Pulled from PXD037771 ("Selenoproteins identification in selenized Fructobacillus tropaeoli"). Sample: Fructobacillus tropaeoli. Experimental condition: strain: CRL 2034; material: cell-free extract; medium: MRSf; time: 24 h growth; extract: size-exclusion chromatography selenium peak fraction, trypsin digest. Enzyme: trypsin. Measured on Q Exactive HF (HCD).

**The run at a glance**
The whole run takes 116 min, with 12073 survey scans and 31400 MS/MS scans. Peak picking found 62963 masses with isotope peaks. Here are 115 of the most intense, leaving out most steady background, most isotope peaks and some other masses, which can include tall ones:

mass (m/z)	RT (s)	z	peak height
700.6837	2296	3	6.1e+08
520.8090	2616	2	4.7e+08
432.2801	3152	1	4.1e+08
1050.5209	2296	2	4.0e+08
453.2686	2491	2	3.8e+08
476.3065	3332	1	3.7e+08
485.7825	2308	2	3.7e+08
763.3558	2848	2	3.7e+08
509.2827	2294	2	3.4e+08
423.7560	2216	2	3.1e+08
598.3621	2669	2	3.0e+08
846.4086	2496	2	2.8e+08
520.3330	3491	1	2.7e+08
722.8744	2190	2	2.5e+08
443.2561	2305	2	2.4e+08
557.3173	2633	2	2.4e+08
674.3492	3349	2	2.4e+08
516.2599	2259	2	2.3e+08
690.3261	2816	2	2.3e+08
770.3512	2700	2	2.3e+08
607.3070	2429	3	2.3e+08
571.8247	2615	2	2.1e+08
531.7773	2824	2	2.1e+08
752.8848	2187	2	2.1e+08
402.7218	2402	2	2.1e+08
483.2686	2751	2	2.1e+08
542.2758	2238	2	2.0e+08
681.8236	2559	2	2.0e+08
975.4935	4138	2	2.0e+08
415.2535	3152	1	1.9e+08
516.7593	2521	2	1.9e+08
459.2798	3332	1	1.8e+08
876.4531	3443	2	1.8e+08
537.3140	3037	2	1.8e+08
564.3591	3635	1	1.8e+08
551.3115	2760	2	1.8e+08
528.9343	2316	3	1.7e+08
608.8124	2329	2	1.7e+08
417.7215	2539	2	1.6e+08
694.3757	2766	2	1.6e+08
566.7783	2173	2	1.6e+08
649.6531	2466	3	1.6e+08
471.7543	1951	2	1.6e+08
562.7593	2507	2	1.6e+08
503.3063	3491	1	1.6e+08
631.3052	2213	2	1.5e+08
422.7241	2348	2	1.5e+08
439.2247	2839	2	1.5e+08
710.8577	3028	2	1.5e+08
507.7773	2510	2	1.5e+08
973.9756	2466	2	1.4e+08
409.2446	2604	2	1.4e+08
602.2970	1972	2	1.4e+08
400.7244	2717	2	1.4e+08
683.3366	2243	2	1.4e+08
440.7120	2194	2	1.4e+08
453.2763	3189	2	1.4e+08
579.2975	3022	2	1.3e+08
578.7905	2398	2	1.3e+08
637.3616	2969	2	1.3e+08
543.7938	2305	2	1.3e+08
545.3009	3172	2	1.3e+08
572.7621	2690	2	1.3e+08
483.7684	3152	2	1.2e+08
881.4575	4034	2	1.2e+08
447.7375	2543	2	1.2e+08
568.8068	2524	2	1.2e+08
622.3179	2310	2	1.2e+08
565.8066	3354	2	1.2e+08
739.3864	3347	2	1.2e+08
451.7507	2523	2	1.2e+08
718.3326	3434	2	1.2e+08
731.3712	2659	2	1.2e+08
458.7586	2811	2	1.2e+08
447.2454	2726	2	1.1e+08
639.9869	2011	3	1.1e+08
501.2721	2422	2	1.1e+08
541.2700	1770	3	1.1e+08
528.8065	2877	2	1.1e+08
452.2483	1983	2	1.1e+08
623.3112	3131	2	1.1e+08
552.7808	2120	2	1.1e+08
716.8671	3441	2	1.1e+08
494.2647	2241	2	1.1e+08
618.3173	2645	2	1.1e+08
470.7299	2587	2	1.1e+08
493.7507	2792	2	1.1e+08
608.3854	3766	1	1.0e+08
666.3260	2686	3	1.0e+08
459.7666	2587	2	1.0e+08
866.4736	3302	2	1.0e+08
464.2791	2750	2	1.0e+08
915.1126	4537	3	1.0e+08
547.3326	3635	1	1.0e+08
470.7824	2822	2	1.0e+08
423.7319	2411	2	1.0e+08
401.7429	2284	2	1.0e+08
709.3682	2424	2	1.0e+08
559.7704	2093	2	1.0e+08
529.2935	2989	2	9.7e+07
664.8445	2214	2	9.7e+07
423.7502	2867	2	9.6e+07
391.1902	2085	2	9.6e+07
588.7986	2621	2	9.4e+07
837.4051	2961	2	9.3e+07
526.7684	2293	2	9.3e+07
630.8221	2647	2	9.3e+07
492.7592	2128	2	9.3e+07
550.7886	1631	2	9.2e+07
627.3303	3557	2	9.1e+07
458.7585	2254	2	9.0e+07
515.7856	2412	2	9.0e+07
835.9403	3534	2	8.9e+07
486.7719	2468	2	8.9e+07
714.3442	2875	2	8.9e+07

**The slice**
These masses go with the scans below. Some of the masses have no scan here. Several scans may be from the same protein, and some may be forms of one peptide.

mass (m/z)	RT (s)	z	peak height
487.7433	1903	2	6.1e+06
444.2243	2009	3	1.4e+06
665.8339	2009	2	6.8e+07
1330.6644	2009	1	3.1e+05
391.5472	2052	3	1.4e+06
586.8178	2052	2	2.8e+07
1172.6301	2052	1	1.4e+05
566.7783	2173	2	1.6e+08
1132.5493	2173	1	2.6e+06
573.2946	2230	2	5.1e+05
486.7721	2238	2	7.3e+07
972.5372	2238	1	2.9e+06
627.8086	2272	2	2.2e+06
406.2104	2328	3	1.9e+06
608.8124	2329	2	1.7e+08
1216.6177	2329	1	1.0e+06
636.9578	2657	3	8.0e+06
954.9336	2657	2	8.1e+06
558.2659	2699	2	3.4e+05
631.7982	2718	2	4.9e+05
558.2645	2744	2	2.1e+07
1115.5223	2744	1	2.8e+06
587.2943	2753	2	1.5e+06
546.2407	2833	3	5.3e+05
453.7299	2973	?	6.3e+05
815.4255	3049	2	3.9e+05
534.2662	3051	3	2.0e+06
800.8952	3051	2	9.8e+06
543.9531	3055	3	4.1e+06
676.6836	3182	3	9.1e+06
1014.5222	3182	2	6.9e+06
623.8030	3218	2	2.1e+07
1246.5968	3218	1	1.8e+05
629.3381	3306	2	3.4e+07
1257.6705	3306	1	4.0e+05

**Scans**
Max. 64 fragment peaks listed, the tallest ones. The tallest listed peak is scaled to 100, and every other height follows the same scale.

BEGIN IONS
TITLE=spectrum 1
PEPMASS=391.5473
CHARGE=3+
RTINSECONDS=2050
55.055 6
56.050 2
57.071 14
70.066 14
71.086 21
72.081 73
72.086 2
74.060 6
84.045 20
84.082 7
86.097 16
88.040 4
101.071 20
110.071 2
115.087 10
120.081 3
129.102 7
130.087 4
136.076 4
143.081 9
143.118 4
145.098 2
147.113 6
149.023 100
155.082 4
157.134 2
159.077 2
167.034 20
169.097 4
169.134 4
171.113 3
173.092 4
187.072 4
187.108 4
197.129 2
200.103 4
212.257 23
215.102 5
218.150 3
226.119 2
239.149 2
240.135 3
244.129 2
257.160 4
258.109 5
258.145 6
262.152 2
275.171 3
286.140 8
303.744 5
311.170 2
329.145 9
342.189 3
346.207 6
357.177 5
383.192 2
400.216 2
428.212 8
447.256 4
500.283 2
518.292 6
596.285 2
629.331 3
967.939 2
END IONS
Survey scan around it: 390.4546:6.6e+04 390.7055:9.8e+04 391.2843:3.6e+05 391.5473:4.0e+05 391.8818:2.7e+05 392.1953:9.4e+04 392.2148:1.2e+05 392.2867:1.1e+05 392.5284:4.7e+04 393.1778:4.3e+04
Assignments: 72.081 V immonium | 74.060 y1++ | 84.045 Q-NH3 immonium | 84.082 K-NH3 immonium | 88.040 D immonium | 101.071 Q immonium | 115.087 a2 | 129.102 y1-H2O | 130.087 y1-NH3 | 143.081 b2 | 147.113 y1 | 226.119 int ATA-H2O | 244.129 int ATA | 257.160 y2-H2O | 258.145 y2-NH3 | 275.171 y2 | 286.140 int AVD | 346.207 y3 | 357.177 b4 | 400.216 y8-NH3++ | 428.212 b5 | 447.256 y4 | 500.283 y5-H2O | 518.292 y5 | 629.331 y6-NH3
Interpretation: AAVDAVQATAQK
Probability correct: 99%
From: Exopolysaccharide export protein/domain GumC/Wzc1 (GumC) (R53137_KAKDMLNK_00104, A0ABN9YNG7)

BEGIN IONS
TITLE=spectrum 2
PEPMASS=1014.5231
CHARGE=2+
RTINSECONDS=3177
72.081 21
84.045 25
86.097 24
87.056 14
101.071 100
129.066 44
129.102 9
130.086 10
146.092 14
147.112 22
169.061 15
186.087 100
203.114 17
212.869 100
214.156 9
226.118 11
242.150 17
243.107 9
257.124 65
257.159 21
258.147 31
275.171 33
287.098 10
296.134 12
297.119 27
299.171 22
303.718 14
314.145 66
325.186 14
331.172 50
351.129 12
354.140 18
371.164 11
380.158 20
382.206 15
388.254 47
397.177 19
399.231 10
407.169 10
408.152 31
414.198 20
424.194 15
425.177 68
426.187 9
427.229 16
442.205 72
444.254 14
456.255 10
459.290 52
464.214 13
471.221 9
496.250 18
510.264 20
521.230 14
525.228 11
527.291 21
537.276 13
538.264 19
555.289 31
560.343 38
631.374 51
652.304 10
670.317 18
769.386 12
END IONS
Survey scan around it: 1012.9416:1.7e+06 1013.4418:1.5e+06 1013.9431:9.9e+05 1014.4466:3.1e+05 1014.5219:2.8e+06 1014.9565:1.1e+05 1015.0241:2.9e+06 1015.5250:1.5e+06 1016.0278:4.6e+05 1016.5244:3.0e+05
Assignments: 72.081 V immonium | 84.045 Q-NH3 immonium | 86.097 L/I immonium | 87.056 N immonium | 101.071 a2 | 129.066 b2 | 129.102 y1-H2O | 130.086 y1-NH3 | 147.112 y1 | 186.087 int GQ | 214.156 int QI-CO | 242.150 int QI | 243.107 int GQG | 257.124 b3 | 257.159 y2-H2O | 258.147 y2-NH3 | 275.171 y2 | 296.134 b4-H2O | 297.119 b4-NH3 | 299.171 int GQI | 314.145 b4 | 371.164 int GQGQ | 388.254 y3 | 414.198 int GQID | 424.194 b5-H2O | 425.177 b5-NH3 | 427.229 int QGQI | 442.205 b5 | 459.290 y4 | 527.291 a6 | 537.276 b6-H2O | 538.264 b6-NH3 | 555.289 b6 | 560.343 y5 | 631.374 y6 | 652.304 b7-H2O | 670.317 b7 | 769.386 b8
Interpretation: AGQGQIDVATDANGVATALQK
Probability correct: 99%
From: Exopolysaccharide export protein/domain GumC/Wzc1 (GumC) (R53137_KAKDMLNK_00104, A0ABN9YNG7)

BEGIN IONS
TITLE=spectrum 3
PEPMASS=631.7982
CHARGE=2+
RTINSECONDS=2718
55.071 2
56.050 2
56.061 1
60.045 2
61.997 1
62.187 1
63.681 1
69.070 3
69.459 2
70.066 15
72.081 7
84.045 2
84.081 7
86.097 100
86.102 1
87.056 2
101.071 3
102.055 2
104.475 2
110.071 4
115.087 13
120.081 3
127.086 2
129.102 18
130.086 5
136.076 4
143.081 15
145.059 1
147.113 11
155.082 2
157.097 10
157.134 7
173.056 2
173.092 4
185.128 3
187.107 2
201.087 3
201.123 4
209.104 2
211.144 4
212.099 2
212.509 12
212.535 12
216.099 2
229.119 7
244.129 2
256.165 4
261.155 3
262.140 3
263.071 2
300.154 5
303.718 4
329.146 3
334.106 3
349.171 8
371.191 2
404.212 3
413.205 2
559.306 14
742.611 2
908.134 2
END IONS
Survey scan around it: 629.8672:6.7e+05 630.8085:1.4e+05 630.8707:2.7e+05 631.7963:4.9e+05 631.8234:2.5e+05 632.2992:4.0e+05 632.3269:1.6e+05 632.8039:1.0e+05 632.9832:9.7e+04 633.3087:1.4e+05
Assignments: 60.045 S immonium | 70.066 P immonium | 84.081 K-NH3 immonium | 86.097 L/I immonium | 115.087 a2 | 129.102 y1-H2O | 130.086 y1-NH3 | 143.081 b2 | 147.113 y1 | 157.134 int AI-CO | 185.128 int AI | 201.123 int LS | 211.144 int PL | 229.119 int ID | 244.129 y2-H2O | 256.165 b3 | 262.140 y2 | 263.071 int M(ox)D | 300.154 int AID | 334.106 int DAM(ox) | 349.171 y3 | 371.191 b4 | 413.205 int DPLS | 559.306 y5
Interpretation: AAIDAM(ox)DPLSDK
Probability correct: 99%
From: Exopolysaccharide export protein/domain GumC/Wzc1 (GumC) (R53137_KAKDMLNK_00104, A0ABN9YNG7)

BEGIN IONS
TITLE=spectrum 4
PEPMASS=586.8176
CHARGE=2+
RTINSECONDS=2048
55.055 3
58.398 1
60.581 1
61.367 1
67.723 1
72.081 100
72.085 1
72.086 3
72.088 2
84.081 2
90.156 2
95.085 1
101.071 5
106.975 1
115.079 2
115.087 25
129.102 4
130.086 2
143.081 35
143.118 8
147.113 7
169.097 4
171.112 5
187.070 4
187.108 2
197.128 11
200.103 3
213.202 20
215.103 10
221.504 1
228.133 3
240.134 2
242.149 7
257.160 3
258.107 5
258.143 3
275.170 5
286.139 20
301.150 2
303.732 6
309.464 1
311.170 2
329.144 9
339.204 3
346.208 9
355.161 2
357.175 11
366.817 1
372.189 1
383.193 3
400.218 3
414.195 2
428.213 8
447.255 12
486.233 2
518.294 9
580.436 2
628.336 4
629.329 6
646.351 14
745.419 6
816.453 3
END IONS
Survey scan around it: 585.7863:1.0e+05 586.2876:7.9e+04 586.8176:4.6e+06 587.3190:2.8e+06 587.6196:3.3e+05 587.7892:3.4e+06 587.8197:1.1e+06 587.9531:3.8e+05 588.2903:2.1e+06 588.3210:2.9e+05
Same neutral mass as scan 1, in a different charge state and at about the same time. The peaks in common include that scan's b2, b4, b5, y1, y2, y3, y4 and y5.
Assignments: 72.081 V immonium | 84.081 K-NH3 immonium | 101.071 Q immonium | 115.087 a2 | 129.102 y1-H2O | 130.086 y1-NH3 | 143.081 b2 | 143.118 int AV-CO | 147.113 y1 | 171.112 int AV | 187.070 int DA | 187.108 int VD-CO | 200.103 int QA | 215.103 int VD | 228.133 int VQ | 242.149 b3 | 257.160 y2-H2O | 258.143 y2-NH3 | 275.170 y2 | 286.139 int AVD | 301.150 int QAT | 346.208 y3 | 357.175 b4 | 372.189 int QATA | 400.218 y8-NH3++ | 414.195 int DAVQ | 428.213 b5 | 447.255 y4 | 518.294 y5 | 628.336 y6-H2O | 629.329 y6-NH3 | 646.351 y6 | 745.419 y7 | 816.453 y8
Interpretation: AAVDAVQATAQK
Probability correct: 99%
From: Exopolysaccharide export protein/domain GumC/Wzc1 (GumC) (R53137_KAKDMLNK_00104, A0ABN9YNG7)

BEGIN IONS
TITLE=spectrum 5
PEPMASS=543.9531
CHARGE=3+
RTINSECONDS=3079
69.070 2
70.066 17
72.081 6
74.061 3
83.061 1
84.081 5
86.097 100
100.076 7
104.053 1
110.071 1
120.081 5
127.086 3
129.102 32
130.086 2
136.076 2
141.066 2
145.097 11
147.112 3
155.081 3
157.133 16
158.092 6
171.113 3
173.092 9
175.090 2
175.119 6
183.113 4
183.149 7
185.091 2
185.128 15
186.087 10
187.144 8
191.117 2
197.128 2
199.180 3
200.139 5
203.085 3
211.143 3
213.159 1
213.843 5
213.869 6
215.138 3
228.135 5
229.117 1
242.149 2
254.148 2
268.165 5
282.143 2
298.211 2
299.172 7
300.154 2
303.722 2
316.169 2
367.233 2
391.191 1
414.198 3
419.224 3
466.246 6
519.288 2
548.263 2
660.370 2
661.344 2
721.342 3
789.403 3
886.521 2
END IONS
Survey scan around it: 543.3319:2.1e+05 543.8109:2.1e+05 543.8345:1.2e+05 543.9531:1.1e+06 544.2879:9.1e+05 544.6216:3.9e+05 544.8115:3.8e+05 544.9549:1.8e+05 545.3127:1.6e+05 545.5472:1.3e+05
Assignments: 70.066 P immonium | 74.061 T immonium | 84.081 K-NH3 immonium | 86.097 L/I immonium | 145.097 a2 | 155.081 b2-H2O | 157.133 int AL-CO | 158.092 y1-NH3 | 173.092 b2 | 175.119 y1 | 183.149 int PL-CO | 185.128 int AL | 186.087 int NA | 187.144 int TI-CO | 197.128 int TI-H2O | 200.139 int IN-CO | 211.143 int PL | 215.138 int TI | 228.135 int IN | 229.117 int LD | 268.165 b3-H2O | 299.172 int INA | 300.154 int ALD | 391.191 y3 | 414.198 int NALD | 466.246 y8++ | 519.288 y4 | 721.342 y6
Interpretation: ATINALDPLSDKTDR
Probability correct: 90%
From: Exopolysaccharide export protein/domain GumC/Wzc1 (GumC) (R53137_KAKDMLNK_00104, A0ABN9YNG7)

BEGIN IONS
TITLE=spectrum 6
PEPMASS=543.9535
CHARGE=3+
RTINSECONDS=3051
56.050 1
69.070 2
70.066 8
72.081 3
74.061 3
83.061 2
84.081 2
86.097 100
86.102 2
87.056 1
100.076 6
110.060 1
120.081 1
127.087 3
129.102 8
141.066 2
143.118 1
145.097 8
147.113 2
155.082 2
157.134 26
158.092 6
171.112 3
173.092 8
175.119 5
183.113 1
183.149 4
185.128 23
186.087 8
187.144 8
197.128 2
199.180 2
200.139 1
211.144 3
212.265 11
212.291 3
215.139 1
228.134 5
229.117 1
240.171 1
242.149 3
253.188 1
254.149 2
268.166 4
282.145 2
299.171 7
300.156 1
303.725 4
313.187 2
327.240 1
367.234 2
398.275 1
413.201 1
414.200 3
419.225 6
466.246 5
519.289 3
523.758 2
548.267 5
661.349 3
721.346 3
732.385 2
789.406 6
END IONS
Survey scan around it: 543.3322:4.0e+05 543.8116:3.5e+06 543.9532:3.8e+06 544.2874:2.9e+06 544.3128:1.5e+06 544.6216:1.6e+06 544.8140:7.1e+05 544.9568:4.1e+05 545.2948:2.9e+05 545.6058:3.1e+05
The same precursor as scan 5 and at about the same time. Recurring here: scan 5's b2, y1, y4, y6 and y8++.
Assignments: 70.066 P immonium | 74.061 T immonium | 84.081 K-NH3 immonium | 86.097 L/I immonium | 87.056 N immonium | 145.097 a2 | 155.082 b2-H2O | 158.092 y1-NH3 | 173.092 b2 | 175.119 y1 | 183.149 int PL-CO | 186.087 int NA | 187.144 int TI-CO | 197.128 int TI-H2O | 200.139 int IN-CO | 211.144 int PL | 215.139 int TI | 228.134 int IN | 229.117 int LD | 268.166 b3-H2O | 299.171 int INA | 300.156 int ALD | 413.201 int DPLS | 414.200 int NALD | 466.246 y8++ | 519.289 y4 | 523.758 y9++ | 721.346 y6
Interpretation: ATINALDPLSDKTDR
Probability correct: 90%
From: Exopolysaccharide export protein/domain GumC/Wzc1 (GumC) (R53137_KAKDMLNK_00104, A0ABN9YNG7)
Likely co-fragmented peptide: ALLGAIEGGGTK, charge 2, m/z 543.81; its peaks: 147.113 y1 | 185.128 b2 | 419.225 y5 | 548.267 y6 | 661.349 y7 | 732.385 y8 | 789.406 y9

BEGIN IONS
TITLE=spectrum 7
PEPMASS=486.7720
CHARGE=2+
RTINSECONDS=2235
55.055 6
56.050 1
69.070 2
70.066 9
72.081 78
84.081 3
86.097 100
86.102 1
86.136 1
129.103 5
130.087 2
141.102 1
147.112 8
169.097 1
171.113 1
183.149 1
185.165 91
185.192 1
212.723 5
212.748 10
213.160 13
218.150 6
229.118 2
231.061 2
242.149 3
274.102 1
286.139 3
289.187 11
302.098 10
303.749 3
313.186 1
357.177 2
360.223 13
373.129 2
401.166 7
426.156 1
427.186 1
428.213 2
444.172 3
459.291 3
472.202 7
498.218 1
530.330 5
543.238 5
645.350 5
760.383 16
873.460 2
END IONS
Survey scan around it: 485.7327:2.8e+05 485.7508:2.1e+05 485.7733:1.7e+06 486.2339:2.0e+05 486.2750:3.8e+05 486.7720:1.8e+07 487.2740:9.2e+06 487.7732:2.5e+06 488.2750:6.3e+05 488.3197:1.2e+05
Assignments: 72.081 V immonium | 84.081 K-NH3 immonium | 86.097 L/I immonium | 129.103 y1-H2O | 130.087 y1-NH3 | 147.112 y1 | 171.113 int AV | 185.165 a2 | 213.160 b2 | 218.150 y2 | 229.118 int ID | 231.061 int DD | 242.149 int AVA | 286.139 int DAV | 289.187 y3 | 302.098 int DDA | 313.186 int AVAA | 357.177 int DAVA | 360.223 y4 | 401.166 int DDAV | 459.291 y5 | 530.330 y6 | 645.350 y7 | 760.383 y8 | 873.460 y9
Interpretation: VIDDAVAAAK
Probability correct: 99%
From: Exopolysaccharide export protein/domain GumC/Wzc1 (GumC) (R53137_KAKDMLNK_00104, A0ABN9YNG7)

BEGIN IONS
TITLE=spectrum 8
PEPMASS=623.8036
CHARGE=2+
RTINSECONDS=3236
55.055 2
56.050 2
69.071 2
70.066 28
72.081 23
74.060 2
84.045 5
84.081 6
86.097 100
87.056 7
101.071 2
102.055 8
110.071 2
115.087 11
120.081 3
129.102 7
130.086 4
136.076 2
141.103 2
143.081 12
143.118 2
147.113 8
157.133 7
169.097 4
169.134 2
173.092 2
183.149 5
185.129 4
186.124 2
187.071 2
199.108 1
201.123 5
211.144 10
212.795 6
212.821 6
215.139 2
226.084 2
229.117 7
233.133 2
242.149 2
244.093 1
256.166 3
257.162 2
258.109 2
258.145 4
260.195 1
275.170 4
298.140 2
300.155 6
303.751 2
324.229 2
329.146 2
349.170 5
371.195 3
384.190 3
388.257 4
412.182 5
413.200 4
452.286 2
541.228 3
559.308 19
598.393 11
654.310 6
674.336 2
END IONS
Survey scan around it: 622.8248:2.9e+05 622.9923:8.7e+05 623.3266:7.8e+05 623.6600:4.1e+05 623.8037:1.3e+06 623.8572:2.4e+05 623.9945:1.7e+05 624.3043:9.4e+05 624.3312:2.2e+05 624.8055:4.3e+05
Compared with scan 3, the neutral mass is about 15.99 Da lighter. The peaks in common include scan 3's b2, b3, b4, y1, y3 and y5.
Assignments: 70.066 P immonium | 84.081 K-NH3 immonium | 86.097 L/I immonium | 115.087 a2 | 129.102 y1-H2O | 130.086 y1-NH3 | 143.081 b2 | 147.113 y1 | 157.133 int AI-CO | 183.149 int PL-CO | 185.129 int AI | 187.071 int DA | 201.123 int LS | 211.144 int PL | 229.117 int ID | 256.166 b3 | 300.155 int AID | 349.170 y3 | 371.195 b4 | 413.200 int DPLS | 559.308 y5 | 674.336 y6
Interpretation: AAIDAMDPLSDK
Probability correct: 99%
From: Exopolysaccharide export protein/domain GumC/Wzc1 (GumC) (R53137_KAKDMLNK_00104, A0ABN9YNG7)

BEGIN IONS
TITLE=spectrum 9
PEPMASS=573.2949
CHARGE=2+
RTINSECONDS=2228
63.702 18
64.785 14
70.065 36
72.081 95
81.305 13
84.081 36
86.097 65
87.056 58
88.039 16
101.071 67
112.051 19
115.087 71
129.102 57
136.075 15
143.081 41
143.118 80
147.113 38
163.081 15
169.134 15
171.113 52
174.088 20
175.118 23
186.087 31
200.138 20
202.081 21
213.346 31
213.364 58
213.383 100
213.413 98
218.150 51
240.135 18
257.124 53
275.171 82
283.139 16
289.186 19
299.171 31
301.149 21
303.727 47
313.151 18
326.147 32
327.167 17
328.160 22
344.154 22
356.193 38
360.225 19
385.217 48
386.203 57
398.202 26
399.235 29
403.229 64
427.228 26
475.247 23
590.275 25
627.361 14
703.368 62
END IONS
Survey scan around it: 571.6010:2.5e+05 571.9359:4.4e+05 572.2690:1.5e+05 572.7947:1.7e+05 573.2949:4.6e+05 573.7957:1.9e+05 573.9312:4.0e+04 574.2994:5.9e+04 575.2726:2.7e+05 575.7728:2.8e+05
Assignments: 72.081 V immonium | 84.081 K-NH3 immonium | 86.097 L/I immonium | 87.056 N immonium | 88.039 D immonium | 115.087 a2 | 129.102 y1-H2O | 143.081 b2 | 147.113 y1 | 200.138 y2-H2O | 218.150 y2 | 257.124 b3 | 283.139 int NSV-H2O | 289.186 y3 | 301.149 int NSV | 326.147 b4-H2O | 344.154 b4 | 360.225 y4 | 475.247 y5 | 590.275 y6 | 703.368 y7
Interpretation: AANSVIDDAAAK
Probability correct: 99%
From: Exopolysaccharide export protein/domain GumC/Wzc1 (GumC) (R53137_KAKDMLNK_00104, A0ABN9YNG7)

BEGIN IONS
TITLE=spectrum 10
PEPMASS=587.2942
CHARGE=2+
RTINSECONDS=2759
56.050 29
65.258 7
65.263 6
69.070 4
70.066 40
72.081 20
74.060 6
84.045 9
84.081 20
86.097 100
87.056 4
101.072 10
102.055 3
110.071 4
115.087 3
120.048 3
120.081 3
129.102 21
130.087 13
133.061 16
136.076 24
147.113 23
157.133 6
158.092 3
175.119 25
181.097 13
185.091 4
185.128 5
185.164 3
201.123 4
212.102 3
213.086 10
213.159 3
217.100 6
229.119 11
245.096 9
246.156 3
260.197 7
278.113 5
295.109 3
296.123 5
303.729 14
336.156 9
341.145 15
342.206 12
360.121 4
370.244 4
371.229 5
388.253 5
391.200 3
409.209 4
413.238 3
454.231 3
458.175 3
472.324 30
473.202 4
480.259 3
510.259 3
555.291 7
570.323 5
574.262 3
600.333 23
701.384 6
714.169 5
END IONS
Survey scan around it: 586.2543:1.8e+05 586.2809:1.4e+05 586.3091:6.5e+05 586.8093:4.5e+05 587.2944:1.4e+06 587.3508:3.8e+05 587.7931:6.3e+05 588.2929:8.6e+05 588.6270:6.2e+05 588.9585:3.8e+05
Assignments: 70.066 P immonium | 74.060 T immonium | 84.045 Q-NH3 immonium | 84.081 K-NH3 immonium | 86.097 L/I immonium | 101.072 Q immonium | 120.048 a1 | 129.102 y1-H2O | 130.087 y1-NH3 | 147.113 y1 | 181.097 b2-CH4SO | 217.100 a2 | 245.096 b2 | 260.197 y2 | 296.123 b3-CH4SO | 341.145 int PDQ | 360.121 b3 | 370.244 y3-H2O | 371.229 y3-NH3 | 388.253 y3 | 409.209 b4-CH4SO | 454.231 int PDQI | 473.202 b4 | 510.259 b5-CH4SO | 574.262 b5 | 600.333 y5 | 701.384 y6
Interpretation: M(ox)PDLTPDQIK
Probability correct: 99%
From: Exopolysaccharide export protein/domain GumC/Wzc1 (GumC) (R53137_KAKDMLNK_00104, A0ABN9YNG7)

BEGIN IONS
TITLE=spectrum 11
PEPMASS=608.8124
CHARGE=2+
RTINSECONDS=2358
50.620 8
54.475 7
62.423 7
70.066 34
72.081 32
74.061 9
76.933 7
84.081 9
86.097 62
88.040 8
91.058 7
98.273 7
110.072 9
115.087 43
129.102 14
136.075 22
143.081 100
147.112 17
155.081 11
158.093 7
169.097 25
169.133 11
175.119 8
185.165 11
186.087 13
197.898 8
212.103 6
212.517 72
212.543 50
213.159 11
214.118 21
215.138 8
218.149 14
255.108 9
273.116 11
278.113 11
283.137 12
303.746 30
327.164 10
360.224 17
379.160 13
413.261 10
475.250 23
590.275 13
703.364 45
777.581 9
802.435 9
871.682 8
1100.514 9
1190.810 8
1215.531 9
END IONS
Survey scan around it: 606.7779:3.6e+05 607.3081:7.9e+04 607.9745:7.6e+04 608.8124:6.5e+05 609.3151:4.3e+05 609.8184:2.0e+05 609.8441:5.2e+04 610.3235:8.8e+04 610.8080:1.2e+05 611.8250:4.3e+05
Compared with scan 9, this peptide measures about 71.04 Da heavier. Recurring here: scan 9's b2, y1, y2, y4, y5, y6 and y7.
Assignments: 72.081 V immonium | 84.081 K-NH3 immonium | 86.097 L/I immonium | 88.040 D immonium | 115.087 a2 | 129.102 y1-H2O | 143.081 b2 | 147.112 y1 | 158.093 int AN-CO | 185.165 int VI-CO | 186.087 int AN | 213.159 int VI | 214.118 b3 | 218.149 y2 | 255.108 int ANS-H2O | 273.116 int ANS | 360.224 y4 | 475.250 y5 | 590.275 y6 | 703.364 y7 | 802.435 y8
Interpretation: AAANSVIDDAAAK
Probability correct: 99%
From: Exopolysaccharide export protein/domain GumC/Wzc1 (GumC) (R53137_KAKDMLNK_00104, A0ABN9YNG7)

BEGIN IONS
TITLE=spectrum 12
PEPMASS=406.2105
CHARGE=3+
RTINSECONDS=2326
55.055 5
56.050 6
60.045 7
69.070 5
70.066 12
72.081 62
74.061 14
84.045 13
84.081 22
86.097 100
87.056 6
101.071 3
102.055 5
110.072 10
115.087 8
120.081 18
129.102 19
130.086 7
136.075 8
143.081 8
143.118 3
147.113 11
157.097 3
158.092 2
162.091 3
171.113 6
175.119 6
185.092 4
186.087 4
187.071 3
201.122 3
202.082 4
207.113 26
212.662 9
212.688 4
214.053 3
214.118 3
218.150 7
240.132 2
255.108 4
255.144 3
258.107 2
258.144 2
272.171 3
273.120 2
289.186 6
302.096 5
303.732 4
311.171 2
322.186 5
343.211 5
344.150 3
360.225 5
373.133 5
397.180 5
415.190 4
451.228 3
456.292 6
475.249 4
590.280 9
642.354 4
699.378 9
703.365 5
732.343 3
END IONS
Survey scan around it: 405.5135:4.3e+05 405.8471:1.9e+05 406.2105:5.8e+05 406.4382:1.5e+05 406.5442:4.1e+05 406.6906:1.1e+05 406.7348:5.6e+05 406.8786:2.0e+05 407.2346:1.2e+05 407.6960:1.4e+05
Same neutral mass as scan 11, in a different charge state. The peaks in common include that scan's b2, b3, y1, y2, y4, y5, y6 and y7.
Assignments: 60.045 S immonium | 72.081 V immonium | 74.061 y1++ | 84.081 K-NH3 immonium | 86.097 L/I immonium | 87.056 N immonium | 115.087 a2 | 129.102 y1-H2O | 130.086 y1-NH3 | 143.081 b2 | 147.113 y1 | 158.092 int AN-CO | 186.087 int AN | 187.071 int DA | 201.122 y2-NH3 | 202.082 int NS | 214.118 b3 | 218.150 y2 | 255.108 int ANS-H2O | 258.107 int DAA | 273.120 int ANS | 289.186 y3 | 302.096 int DDA | 360.225 y4 | 373.133 int DDAA | 397.180 b5-H2O | 415.190 b5 | 475.249 y5 | 590.280 y6 | 703.365 y7
Interpretation: AAANSVIDDAAAK
Probability correct: 99%
From: Exopolysaccharide export protein/domain GumC/Wzc1 (GumC) (R53137_KAKDMLNK_00104, A0ABN9YNG7)

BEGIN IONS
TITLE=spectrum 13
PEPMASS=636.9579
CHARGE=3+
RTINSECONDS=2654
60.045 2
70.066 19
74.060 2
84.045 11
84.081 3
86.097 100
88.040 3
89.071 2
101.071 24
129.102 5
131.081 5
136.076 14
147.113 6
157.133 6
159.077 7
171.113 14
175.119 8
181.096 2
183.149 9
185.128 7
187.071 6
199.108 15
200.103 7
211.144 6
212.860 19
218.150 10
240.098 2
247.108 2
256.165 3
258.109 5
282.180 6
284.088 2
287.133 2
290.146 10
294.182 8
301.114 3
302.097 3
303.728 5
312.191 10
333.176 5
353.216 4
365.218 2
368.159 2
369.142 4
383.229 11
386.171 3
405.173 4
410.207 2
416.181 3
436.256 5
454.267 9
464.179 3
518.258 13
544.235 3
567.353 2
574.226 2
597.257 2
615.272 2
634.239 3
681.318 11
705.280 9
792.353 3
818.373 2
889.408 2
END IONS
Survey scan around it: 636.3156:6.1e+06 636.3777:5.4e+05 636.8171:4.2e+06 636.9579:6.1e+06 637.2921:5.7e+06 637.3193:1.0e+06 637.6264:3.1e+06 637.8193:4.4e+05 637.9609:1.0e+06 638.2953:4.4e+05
Assignments: 60.045 a1 | 74.060 y1++ | 84.045 E-H2O immonium | 84.081 K-NH3 immonium | 86.097 L/I immonium | 88.040 D immonium | 101.071 Q immonium | 129.102 y1-H2O | 131.081 a2 | 136.076 Y immonium | 147.113 y1 | 159.077 b2 | 218.150 y2 | 258.109 int ADA | 287.133 b3 | 301.114 int GQD | 302.097 int DAD | 333.176 y3 | 416.181 b4 | 464.179 int YGQD | 518.258 y5 | 544.235 b5 | 597.257 b6-H2O | 615.272 b6 | 681.318 y6 | 792.353 y7-NH3
Interpretation: SAQEQADADLAQYGQDAK
Probability correct: 99%
From: Exopolysaccharide export protein/domain GumC/Wzc1 (GumC) (R53137_KAKDMLNK_00104, A0ABN9YNG7)

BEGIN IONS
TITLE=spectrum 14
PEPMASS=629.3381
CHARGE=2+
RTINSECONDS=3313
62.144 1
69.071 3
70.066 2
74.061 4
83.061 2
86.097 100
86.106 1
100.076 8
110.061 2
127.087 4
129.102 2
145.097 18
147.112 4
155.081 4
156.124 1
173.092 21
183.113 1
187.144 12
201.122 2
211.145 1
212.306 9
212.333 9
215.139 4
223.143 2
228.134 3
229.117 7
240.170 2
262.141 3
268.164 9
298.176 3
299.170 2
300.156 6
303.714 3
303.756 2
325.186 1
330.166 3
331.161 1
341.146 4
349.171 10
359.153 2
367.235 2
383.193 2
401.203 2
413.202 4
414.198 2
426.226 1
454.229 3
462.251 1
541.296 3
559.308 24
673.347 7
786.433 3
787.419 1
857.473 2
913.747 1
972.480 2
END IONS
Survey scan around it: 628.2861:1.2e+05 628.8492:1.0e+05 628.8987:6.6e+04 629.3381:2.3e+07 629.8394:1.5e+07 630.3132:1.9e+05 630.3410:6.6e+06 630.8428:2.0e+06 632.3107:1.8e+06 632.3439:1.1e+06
Compared with scan 5, this peptide measures about 372.18 Da lighter. The peaks in common include scan 5's b2. Shifted by that mass: that scan's y4 to 147.112 (y1 here), y6 to 349.171 (y3 here).
Assignments: 70.066 P immonium | 74.061 T immonium | 86.097 L/I immonium | 129.102 y1-H2O | 145.097 a2 | 147.112 y1 | 155.081 b2-H2O | 173.092 b2 | 183.113 int LS-H2O | 187.144 int TI-CO | 201.122 int LS | 211.145 int PL | 215.139 int TI | 228.134 int IN | 229.117 int LD | 262.141 y2 | 268.164 b3-H2O | 298.176 int PLS | 299.170 int INA | 300.156 int ALD | 331.161 y3-H2O | 349.171 y3 | 383.193 b4-NH3 | 413.202 int DPLS | 414.198 int NALD | 454.229 b5-NH3 | 462.251 y4 | 541.296 y5-H2O | 559.308 y5 | 787.419 y7
Interpretation: ATINALDPLSDK
Probability correct: 99%
From: Exopolysaccharide export protein/domain GumC/Wzc1 (GumC) (R53137_KAKDMLNK_00104, A0ABN9YNG7)

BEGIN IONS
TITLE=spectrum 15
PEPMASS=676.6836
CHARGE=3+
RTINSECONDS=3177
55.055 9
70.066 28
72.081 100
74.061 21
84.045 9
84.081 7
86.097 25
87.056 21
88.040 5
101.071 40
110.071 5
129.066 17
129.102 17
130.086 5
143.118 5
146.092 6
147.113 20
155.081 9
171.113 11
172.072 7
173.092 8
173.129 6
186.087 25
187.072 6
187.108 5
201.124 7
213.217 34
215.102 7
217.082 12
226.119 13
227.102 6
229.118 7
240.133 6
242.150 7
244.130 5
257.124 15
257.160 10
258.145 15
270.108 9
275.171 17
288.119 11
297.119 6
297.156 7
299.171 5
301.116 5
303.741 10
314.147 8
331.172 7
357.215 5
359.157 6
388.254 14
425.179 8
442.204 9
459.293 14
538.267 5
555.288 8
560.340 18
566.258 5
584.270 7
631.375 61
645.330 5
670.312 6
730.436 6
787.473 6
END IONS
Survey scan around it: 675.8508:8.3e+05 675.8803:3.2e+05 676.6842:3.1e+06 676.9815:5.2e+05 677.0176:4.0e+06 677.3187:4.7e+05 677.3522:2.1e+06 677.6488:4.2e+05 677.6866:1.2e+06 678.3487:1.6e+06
Same neutral mass as scan 2, at another charge and at about the same time. The peaks in common include that scan's b6, b7, y1, y2, y3, y4, y5 and y6.
Assignments: 72.081 V immonium | 74.061 y1++ | 84.045 Q-NH3 immonium | 84.081 K-NH3 immonium | 86.097 L/I immonium | 87.056 N immonium | 88.040 D immonium | 101.071 a2 | 129.066 b2 | 129.102 y1-H2O | 130.086 y1-NH3 | 143.118 int VA-CO | 147.113 y1 | 155.081 int AT-H2O | 171.113 int VA | 172.072 int NG | 173.092 int AT | 186.087 int GQ | 187.072 int DA | 187.108 int DV-CO | 201.124 int ID-CO | 215.102 int DV | 217.082 int TD | 226.119 int ATA-H2O | 229.118 int ID | 242.150 int QI | 244.130 int ATA | 257.124 b3 | 257.160 y2-H2O | 258.145 y2-NH3 | 270.108 int ATD-H2O | 275.171 y2 | 288.119 int ATD | 297.119 b4-NH3 | 299.171 int GQI | 301.116 int DAN | 314.147 b4 | 357.215 y7-NH3++ | 359.157 int ATDA | 388.254 y3 | 425.179 b5-NH3 | 442.204 b5 | 459.293 y4 | 538.267 b6-NH3 | 555.288 b6 | 560.340 y5 | 631.375 y6 | 670.312 b7 | 730.436 y7 | 787.473 y8
Interpretation: AGQGQIDVATDANGVATALQK
Probability correct: 99%
From: Exopolysaccharide export protein/domain GumC/Wzc1 (GumC) (R53137_KAKDMLNK_00104, A0ABN9YNG7)

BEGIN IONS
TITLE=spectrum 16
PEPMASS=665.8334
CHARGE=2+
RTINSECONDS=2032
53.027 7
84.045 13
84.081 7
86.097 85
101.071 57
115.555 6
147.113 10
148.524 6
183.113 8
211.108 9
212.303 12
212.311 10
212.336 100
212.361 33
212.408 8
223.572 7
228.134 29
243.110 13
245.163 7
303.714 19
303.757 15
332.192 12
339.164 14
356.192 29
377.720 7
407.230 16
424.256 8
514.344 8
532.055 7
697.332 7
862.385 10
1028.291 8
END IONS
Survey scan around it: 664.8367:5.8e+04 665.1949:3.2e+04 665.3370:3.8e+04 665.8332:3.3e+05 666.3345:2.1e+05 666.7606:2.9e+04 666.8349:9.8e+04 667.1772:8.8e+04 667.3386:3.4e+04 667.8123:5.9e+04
Assignments: 84.045 Q-NH3 immonium | 84.081 K-NH3 immonium | 86.097 L/I immonium | 101.071 Q immonium | 147.113 y1 | 211.108 b2-NH3 | 228.134 b2 | 332.192 y3 | 339.164 b3-NH3 | 356.192 b3 | 862.385 y8
Interpretation: LNQIDTDAQNAK
Probability correct: 90%
From: Exopolysaccharide export protein/domain GumC/Wzc1 (GumC) (R53137_KAKDMLNK_00104, A0ABN9YNG7)

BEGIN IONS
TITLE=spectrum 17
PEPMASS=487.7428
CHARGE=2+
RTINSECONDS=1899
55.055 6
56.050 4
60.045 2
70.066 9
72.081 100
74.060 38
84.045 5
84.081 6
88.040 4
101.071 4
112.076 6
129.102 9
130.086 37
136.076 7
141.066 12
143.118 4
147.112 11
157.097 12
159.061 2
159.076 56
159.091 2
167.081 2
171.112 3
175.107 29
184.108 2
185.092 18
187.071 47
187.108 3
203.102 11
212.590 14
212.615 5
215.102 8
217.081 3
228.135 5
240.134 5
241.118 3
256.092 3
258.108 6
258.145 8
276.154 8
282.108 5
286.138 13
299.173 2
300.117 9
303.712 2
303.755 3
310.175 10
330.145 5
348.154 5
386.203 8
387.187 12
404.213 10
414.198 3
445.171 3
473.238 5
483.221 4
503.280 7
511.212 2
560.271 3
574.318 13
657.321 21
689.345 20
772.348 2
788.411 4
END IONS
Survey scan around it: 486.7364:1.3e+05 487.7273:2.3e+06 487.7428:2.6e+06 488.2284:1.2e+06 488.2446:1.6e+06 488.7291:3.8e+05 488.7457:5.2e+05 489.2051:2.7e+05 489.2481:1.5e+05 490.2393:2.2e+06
Assignments: 72.081 V immonium | 84.045 E-H2O immonium | 84.081 K-NH3 immonium | 88.040 a1 | 101.071 Q immonium | 129.102 y1-H2O | 130.086 y1-NH3 | 143.118 int AV-CO | 147.112 y1 | 159.076 a2 | 171.112 int AV | 187.071 b2 | 187.108 int VD-CO | 215.102 int VD | 228.135 int VQ | 258.108 int QE | 258.145 a3 | 276.154 y2 | 286.138 b3 | 299.173 int AVQ | 386.203 y3-H2O | 387.187 y3-NH3 | 404.213 y3 | 414.198 int DAVQ | 503.280 y4 | 574.318 y5 | 689.345 y6 | 788.411 y7
Interpretation: DAVDAVQEK
Probability correct: 99%
From: Exopolysaccharide export protein/domain GumC/Wzc1 (GumC) (R53137_KAKDMLNK_00104, A0ABN9YNG7)
Likely co-fragmented peptide: TTDPSYYK, charge 2, m/z 487.73; its peaks: 203.102 b2 | 310.175 y2 | 473.238 y3 | 560.271 y4 | 657.321 y5 | 772.348 y6

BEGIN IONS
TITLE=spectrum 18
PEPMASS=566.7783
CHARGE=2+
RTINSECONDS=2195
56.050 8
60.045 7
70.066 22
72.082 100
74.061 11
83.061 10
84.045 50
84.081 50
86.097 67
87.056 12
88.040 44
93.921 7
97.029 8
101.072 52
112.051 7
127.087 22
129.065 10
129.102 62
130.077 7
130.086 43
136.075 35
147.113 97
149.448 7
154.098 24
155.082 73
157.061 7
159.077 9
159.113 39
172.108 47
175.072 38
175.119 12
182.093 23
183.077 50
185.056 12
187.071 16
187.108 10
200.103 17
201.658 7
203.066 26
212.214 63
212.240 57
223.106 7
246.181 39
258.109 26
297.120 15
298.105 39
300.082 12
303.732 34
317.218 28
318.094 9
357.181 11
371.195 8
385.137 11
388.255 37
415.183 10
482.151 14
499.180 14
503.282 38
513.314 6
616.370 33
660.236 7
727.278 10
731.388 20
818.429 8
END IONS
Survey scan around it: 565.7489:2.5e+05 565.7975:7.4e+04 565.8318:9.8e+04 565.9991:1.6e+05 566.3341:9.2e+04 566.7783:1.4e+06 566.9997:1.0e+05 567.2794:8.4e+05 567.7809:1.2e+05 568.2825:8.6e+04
Assignments: 60.045 S immonium | 72.082 V immonium | 84.045 Q-NH3 immonium | 84.081 K-NH3 immonium | 86.097 L/I immonium | 88.040 D immonium | 101.072 a1 | 129.102 y1-H2O | 130.086 y1-NH3 | 147.113 y1 | 159.077 int AD-CO | 172.108 a2 | 175.072 int DS-CO | 182.093 b2-H2O | 183.077 b2-NH3 | 185.056 int DS-H2O | 187.071 int AD | 200.103 b2 | 203.066 int DS | 246.181 y2 | 258.109 int DAA | 297.120 b3-H2O | 298.105 b3-NH3 | 300.082 int DSD-H2O | 317.218 y3 | 318.094 int DSD | 371.195 int IDAA | 385.137 b4-NH3 | 388.255 y4 | 415.183 int DIDA | 499.180 b5-H2O | 503.282 y5 | 616.370 y6 | 731.388 y7 | 818.429 y8
Interpretation: QADSDIDAAVK
Probability correct: 99%
From: Exopolysaccharide export protein/domain GumC/Wzc1 (GumC) (R53137_KAKDMLNK_00104, A0ABN9YNG7)

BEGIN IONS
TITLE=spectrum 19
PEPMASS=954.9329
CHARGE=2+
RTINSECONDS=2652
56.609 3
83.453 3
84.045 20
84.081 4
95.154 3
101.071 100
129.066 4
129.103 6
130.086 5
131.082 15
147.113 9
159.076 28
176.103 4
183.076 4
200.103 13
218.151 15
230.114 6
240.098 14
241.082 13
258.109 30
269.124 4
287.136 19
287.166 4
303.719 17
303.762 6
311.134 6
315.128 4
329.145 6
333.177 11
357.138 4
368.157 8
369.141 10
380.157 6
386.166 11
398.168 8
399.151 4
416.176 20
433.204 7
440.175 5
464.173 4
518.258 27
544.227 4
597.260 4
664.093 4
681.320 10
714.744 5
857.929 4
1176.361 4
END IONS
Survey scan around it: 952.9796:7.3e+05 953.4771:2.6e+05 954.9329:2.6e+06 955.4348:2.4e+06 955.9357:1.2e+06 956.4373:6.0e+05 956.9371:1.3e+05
The same neutral mass as scan 13, in a different charge state and at about the same time. The peaks in common include scan 13's b3, b4, b5, y1, y2, y3, y5 and y6.
Assignments: 84.045 E-H2O immonium | 84.081 K-NH3 immonium | 101.071 Q immonium | 129.103 y1-H2O | 130.086 y1-NH3 | 131.082 a2 | 147.113 y1 | 159.076 b2 | 218.151 y2 | 258.109 int ADA | 269.124 b3-H2O | 287.136 b3 | 311.134 int AQE-H2O | 315.128 int QAD | 329.145 int AQE | 333.177 y3 | 368.157 int QEQ-H2O | 386.166 int QEQ | 398.168 b4-H2O | 399.151 b4-NH3 | 416.176 b4 | 518.258 y5 | 544.227 b5 | 597.260 b6-H2O | 681.320 y6
Interpretation: SAQEQADADLAQYGQDAK
Probability correct: 99%
From: Exopolysaccharide export protein/domain GumC/Wzc1 (GumC) (R53137_KAKDMLNK_00104, A0ABN9YNG7)

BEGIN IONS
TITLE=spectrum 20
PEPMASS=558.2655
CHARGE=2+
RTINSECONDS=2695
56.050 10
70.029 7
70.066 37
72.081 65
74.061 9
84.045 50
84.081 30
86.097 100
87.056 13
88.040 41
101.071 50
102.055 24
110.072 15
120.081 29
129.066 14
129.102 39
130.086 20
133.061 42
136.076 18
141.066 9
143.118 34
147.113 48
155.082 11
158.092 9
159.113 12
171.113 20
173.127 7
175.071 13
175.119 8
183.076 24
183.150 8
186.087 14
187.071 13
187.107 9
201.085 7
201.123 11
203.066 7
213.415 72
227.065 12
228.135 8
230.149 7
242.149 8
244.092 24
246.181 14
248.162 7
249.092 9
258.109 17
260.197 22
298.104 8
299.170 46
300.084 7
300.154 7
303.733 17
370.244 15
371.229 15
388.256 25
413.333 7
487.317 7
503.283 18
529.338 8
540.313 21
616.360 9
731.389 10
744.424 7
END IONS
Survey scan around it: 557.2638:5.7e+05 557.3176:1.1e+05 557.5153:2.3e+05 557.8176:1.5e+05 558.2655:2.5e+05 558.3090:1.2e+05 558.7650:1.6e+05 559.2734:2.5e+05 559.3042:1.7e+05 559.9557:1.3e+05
Against scan 18, the neutral mass is about 17.03 Da lighter. Recurring here: scan 18's y1, y2, y4, y5, y6 and y7. Shifted by that mass: that scan's b2 to 183.076.
Assignments: 72.081 V immonium | 84.045 a1 | 84.081 K-NH3 immonium | 86.097 L/I immonium | 88.040 D immonium | 101.071 Q immonium | 129.102 y1-H2O | 130.086 y1-NH3 | 147.113 y1 | 155.082 a2 | 183.076 b2 | 242.149 int AAV | 246.181 y2 | 258.109 int DAA | 298.104 b3 | 300.154 int IDA | 370.244 y4-H2O | 371.229 y4-NH3 | 388.256 y4 | 503.283 y5 | 616.360 y6 | 731.389 y7
Interpretation: (pyro)-QADSDIDAAVK
Probability correct: 99%
From: Exopolysaccharide export protein/domain GumC/Wzc1 (GumC) (R53137_KAKDMLNK_00104, A0ABN9YNG7)

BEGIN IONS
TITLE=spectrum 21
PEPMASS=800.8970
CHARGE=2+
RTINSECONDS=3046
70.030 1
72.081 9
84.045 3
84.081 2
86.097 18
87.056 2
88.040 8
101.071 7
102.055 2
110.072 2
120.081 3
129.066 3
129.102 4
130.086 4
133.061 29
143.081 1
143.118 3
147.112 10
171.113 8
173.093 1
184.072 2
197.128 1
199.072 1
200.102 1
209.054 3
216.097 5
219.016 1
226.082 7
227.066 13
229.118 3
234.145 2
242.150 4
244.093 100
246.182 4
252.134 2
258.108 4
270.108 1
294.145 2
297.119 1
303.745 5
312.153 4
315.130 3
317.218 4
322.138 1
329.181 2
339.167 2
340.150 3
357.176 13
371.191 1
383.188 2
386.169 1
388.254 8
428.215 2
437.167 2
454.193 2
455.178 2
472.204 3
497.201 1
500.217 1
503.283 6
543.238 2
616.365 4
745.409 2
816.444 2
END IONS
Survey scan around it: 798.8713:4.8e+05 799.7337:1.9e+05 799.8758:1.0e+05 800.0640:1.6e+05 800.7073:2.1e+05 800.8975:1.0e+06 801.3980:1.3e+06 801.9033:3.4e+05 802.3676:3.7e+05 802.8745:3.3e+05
Assignments: 72.081 V immonium | 84.045 E-H2O immonium | 84.081 K-NH3 immonium | 86.097 L/I immonium | 87.056 N immonium | 88.040 a1 | 101.071 Q immonium | 102.055 E immonium | 129.102 y1-H2O | 130.086 y1-NH3 | 143.081 int AA | 143.118 int AV-CO | 147.112 y1 | 171.113 int AV | 200.102 int QA | 216.097 a2 | 226.082 b2-H2O | 227.066 b2-NH3 | 229.118 int ID | 242.150 int QI | 244.093 b2 | 246.182 y2 | 258.108 int DAA | 315.130 int DQA | 317.218 y3 | 329.181 a3 | 339.167 b3-H2O | 340.150 b3-NH3 | 357.176 b3 | 371.191 int IDAA | 386.169 int ANAE | 388.254 y4 | 428.215 int IDQA | 454.193 b4-H2O | 455.178 b4-NH3 | 472.204 b4 | 503.283 y5 | 616.365 y6 | 745.409 y7 | 816.444 y8
Interpretation: DQIDQANAEIDAAVK
Probability correct: 99%
From: Exopolysaccharide export protein/domain GumC/Wzc1 (GumC) (R53137_KAKDMLNK_00104, A0ABN9YNG7)

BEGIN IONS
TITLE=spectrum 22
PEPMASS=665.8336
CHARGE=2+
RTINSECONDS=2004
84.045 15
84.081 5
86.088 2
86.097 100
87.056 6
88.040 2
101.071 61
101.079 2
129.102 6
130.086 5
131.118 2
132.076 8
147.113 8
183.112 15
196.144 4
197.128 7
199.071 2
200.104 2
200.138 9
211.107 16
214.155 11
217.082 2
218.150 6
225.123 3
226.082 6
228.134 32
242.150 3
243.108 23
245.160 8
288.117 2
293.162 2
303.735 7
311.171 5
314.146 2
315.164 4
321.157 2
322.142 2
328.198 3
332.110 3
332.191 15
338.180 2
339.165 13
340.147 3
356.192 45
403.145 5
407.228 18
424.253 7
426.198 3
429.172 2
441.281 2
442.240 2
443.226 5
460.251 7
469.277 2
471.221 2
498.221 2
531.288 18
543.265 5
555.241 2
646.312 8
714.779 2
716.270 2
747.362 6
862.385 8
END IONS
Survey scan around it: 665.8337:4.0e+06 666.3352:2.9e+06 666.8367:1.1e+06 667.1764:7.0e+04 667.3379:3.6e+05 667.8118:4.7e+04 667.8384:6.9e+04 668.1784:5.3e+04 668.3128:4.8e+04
The same precursor as scan 16 and at about the same time. Shared peaks include that scan's b2, b3, y1, y3 and y8.
Assignments: 84.045 Q-NH3 immonium | 84.081 K-NH3 immonium | 86.097 L/I immonium | 87.056 N immonium | 88.040 D immonium | 101.071 Q immonium | 129.102 y1-H2O | 130.086 y1-NH3 | 147.113 y1 | 199.071 int DT-H2O | 200.104 int AQ | 200.138 a2 | 211.107 b2-NH3 | 214.155 int QI-CO | 217.082 int DT | 218.150 y2 | 228.134 b2 | 242.150 int QI | 243.108 int NQ | 288.117 int TDA | 314.146 int AQN | 315.164 y3-NH3 | 328.198 a3 | 332.110 int DTD | 332.191 y3 | 338.180 b3-H2O | 339.165 b3-NH3 | 356.192 b3 | 403.145 int DTDA | 429.172 int DAQN | 441.281 a4 | 442.240 y4-H2O | 443.226 y4-NH3 | 460.251 y4 | 469.277 b4 | 471.221 int NQID | 531.288 y5 | 543.265 y10-H2O++ | 646.312 y6 | 747.362 y7 | 862.385 y8
Interpretation: LNQIDTDAQNAK
Probability correct: 99%
From: Exopolysaccharide export protein/domain GumC/Wzc1 (GumC) (R53137_KAKDMLNK_00104, A0ABN9YNG7)

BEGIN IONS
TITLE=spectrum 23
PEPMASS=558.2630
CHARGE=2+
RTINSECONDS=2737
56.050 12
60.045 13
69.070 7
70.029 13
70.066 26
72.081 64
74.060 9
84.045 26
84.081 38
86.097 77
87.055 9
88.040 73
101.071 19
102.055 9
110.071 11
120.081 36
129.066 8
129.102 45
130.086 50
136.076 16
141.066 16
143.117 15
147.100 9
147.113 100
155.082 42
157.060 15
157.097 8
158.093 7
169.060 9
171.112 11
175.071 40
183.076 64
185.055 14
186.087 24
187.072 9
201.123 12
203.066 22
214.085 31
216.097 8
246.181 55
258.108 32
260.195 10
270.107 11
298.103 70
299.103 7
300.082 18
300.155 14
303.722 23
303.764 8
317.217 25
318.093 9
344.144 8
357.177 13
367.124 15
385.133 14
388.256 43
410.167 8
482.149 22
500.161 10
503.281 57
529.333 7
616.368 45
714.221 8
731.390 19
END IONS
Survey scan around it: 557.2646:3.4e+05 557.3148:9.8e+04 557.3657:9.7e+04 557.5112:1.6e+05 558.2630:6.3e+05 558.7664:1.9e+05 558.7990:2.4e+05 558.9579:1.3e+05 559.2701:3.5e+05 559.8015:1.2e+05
The same precursor as scan 20. Recurring here: scan 20's b2, b3, y1, y2, y4, y5, y6 and y7.
Assignments: 60.045 S immonium | 72.081 V immonium | 84.045 a1 | 84.081 K-NH3 immonium | 86.097 L/I immonium | 88.040 D immonium | 101.071 Q immonium | 129.102 y1-H2O | 130.086 y1-NH3 | 143.117 int AV-CO | 147.113 y1 | 155.082 a2 | 171.112 int AV | 175.071 int DS-CO | 183.076 b2 | 185.055 int DS-H2O | 187.072 int AD | 203.066 int DS | 246.181 y2 | 258.108 int DAA | 270.107 a3 | 298.103 b3 | 300.082 int DSD-H2O | 300.155 int IDA | 317.217 y3 | 318.093 int DSD | 344.144 int DID | 357.177 int DAAV | 367.124 b4-H2O | 385.133 b4 | 388.256 y4 | 482.149 b5-H2O | 500.161 b5 | 503.281 y5 | 616.368 y6 | 731.390 y7
Interpretation: (pyro)-QADSDIDAAVK
Probability correct: 99%
From: Exopolysaccharide export protein/domain GumC/Wzc1 (GumC) (R53137_KAKDMLNK_00104, A0ABN9YNG7)

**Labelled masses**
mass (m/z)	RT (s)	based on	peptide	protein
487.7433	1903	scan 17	DAVDAVQEK	Exopolysaccharide export protein/domain GumC/Wzc1 (GumC) (A0ABN9YNG7)
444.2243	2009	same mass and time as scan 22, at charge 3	LNQIDTDAQNAK	Exopolysaccharide export protein/domain GumC/Wzc1 (GumC) (A0ABN9YNG7)
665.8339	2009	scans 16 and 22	LNQIDTDAQNAK	Exopolysaccharide export protein/domain GumC/Wzc1 (GumC) (A0ABN9YNG7)
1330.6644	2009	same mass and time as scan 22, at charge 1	LNQIDTDAQNAK	Exopolysaccharide export protein/domain GumC/Wzc1 (GumC) (A0ABN9YNG7)
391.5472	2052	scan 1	AAVDAVQATAQK	Exopolysaccharide export protein/domain GumC/Wzc1 (GumC) (A0ABN9YNG7)
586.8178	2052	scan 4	AAVDAVQATAQK	Exopolysaccharide export protein/domain GumC/Wzc1 (GumC) (A0ABN9YNG7)
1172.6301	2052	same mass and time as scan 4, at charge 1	AAVDAVQATAQK	Exopolysaccharide export protein/domain GumC/Wzc1 (GumC) (A0ABN9YNG7)
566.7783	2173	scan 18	QADSDIDAAVK	Exopolysaccharide export protein/domain GumC/Wzc1 (GumC) (A0ABN9YNG7)
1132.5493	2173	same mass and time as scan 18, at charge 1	QADSDIDAAVK	Exopolysaccharide export protein/domain GumC/Wzc1 (GumC) (A0ABN9YNG7)
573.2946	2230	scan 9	AANSVIDDAAAK	Exopolysaccharide export protein/domain GumC/Wzc1 (GumC) (A0ABN9YNG7)
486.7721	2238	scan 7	VIDDAVAAAK	Exopolysaccharide export protein/domain GumC/Wzc1 (GumC) (A0ABN9YNG7)
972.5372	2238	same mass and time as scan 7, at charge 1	VIDDAVAAAK	Exopolysaccharide export protein/domain GumC/Wzc1 (GumC) (A0ABN9YNG7)
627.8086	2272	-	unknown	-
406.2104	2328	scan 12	AAANSVIDDAAAK	Exopolysaccharide export protein/domain GumC/Wzc1 (GumC) (A0ABN9YNG7)
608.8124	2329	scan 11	AAANSVIDDAAAK	Exopolysaccharide export protein/domain GumC/Wzc1 (GumC) (A0ABN9YNG7)
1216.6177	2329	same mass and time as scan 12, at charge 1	AAANSVIDDAAAK	Exopolysaccharide export protein/domain GumC/Wzc1 (GumC) (A0ABN9YNG7)
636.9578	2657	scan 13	SAQEQADADLAQYGQDAK	Exopolysaccharide export protein/domain GumC/Wzc1 (GumC) (A0ABN9YNG7)
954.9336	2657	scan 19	SAQEQADADLAQYGQDAK	Exopolysaccharide export protein/domain GumC/Wzc1 (GumC) (A0ABN9YNG7)
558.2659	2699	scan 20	(pyro)-QADSDIDAAVK	Exopolysaccharide export protein/domain GumC/Wzc1 (GumC) (A0ABN9YNG7)
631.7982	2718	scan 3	AAIDAM(ox)DPLSDK	Exopolysaccharide export protein/domain GumC/Wzc1 (GumC) (A0ABN9YNG7)
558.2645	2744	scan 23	(pyro)-QADSDIDAAVK	Exopolysaccharide export protein/domain GumC/Wzc1 (GumC) (A0ABN9YNG7)
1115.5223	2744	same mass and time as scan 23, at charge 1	(pyro)-QADSDIDAAVK	Exopolysaccharide export protein/domain GumC/Wzc1 (GumC) (A0ABN9YNG7)
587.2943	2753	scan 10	M(ox)PDLTPDQIK	Exopolysaccharide export protein/domain GumC/Wzc1 (GumC) (A0ABN9YNG7)
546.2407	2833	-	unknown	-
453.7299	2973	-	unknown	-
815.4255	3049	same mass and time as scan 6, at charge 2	ATINALDPLSDKTDR	Exopolysaccharide export protein/domain GumC/Wzc1 (GumC) (A0ABN9YNG7)
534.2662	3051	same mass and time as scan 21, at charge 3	DQIDQANAEIDAAVK	Exopolysaccharide export protein/domain GumC/Wzc1 (GumC) (A0ABN9YNG7)
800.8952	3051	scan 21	DQIDQANAEIDAAVK	Exopolysaccharide export protein/domain GumC/Wzc1 (GumC) (A0ABN9YNG7)
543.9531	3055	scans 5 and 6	ATINALDPLSDKTDR	Exopolysaccharide export protein/domain GumC/Wzc1 (GumC) (A0ABN9YNG7)
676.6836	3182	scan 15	AGQGQIDVATDANGVATALQK	Exopolysaccharide export protein/domain GumC/Wzc1 (GumC) (A0ABN9YNG7)
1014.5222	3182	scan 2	AGQGQIDVATDANGVATALQK	Exopolysaccharide export protein/domain GumC/Wzc1 (GumC) (A0ABN9YNG7)
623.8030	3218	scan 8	AAIDAMDPLSDK	Exopolysaccharide export protein/domain GumC/Wzc1 (GumC) (A0ABN9YNG7)
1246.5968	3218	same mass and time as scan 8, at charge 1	AAIDAMDPLSDK	Exopolysaccharide export protein/domain GumC/Wzc1 (GumC) (A0ABN9YNG7)
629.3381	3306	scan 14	ATINALDPLSDK	Exopolysaccharide export protein/domain GumC/Wzc1 (GumC) (A0ABN9YNG7)
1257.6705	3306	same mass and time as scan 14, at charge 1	ATINALDPLSDK	Exopolysaccharide export protein/domain GumC/Wzc1 (GumC) (A0ABN9YNG7)

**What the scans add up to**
- Scans 1, 2, 3, 4, 5, 6, 7, 8, 9, 10, 11, 12, 13, 14, 15, 16, 17, 18, 19, 20, 21, 22 and 23: 14 peptides of Exopolysaccharide export protein/domain GumC/Wzc1 (GumC) (R53137_KAKDMLNK_00104, A0ABN9YNG7). These scans cover residues 2967-2987, 3038-3074, 3108-3125, 3137-3151, 3175-3186, 3197-3209, 3212-3223, 3256-3276 and 3279-3287 of its 5165 residues.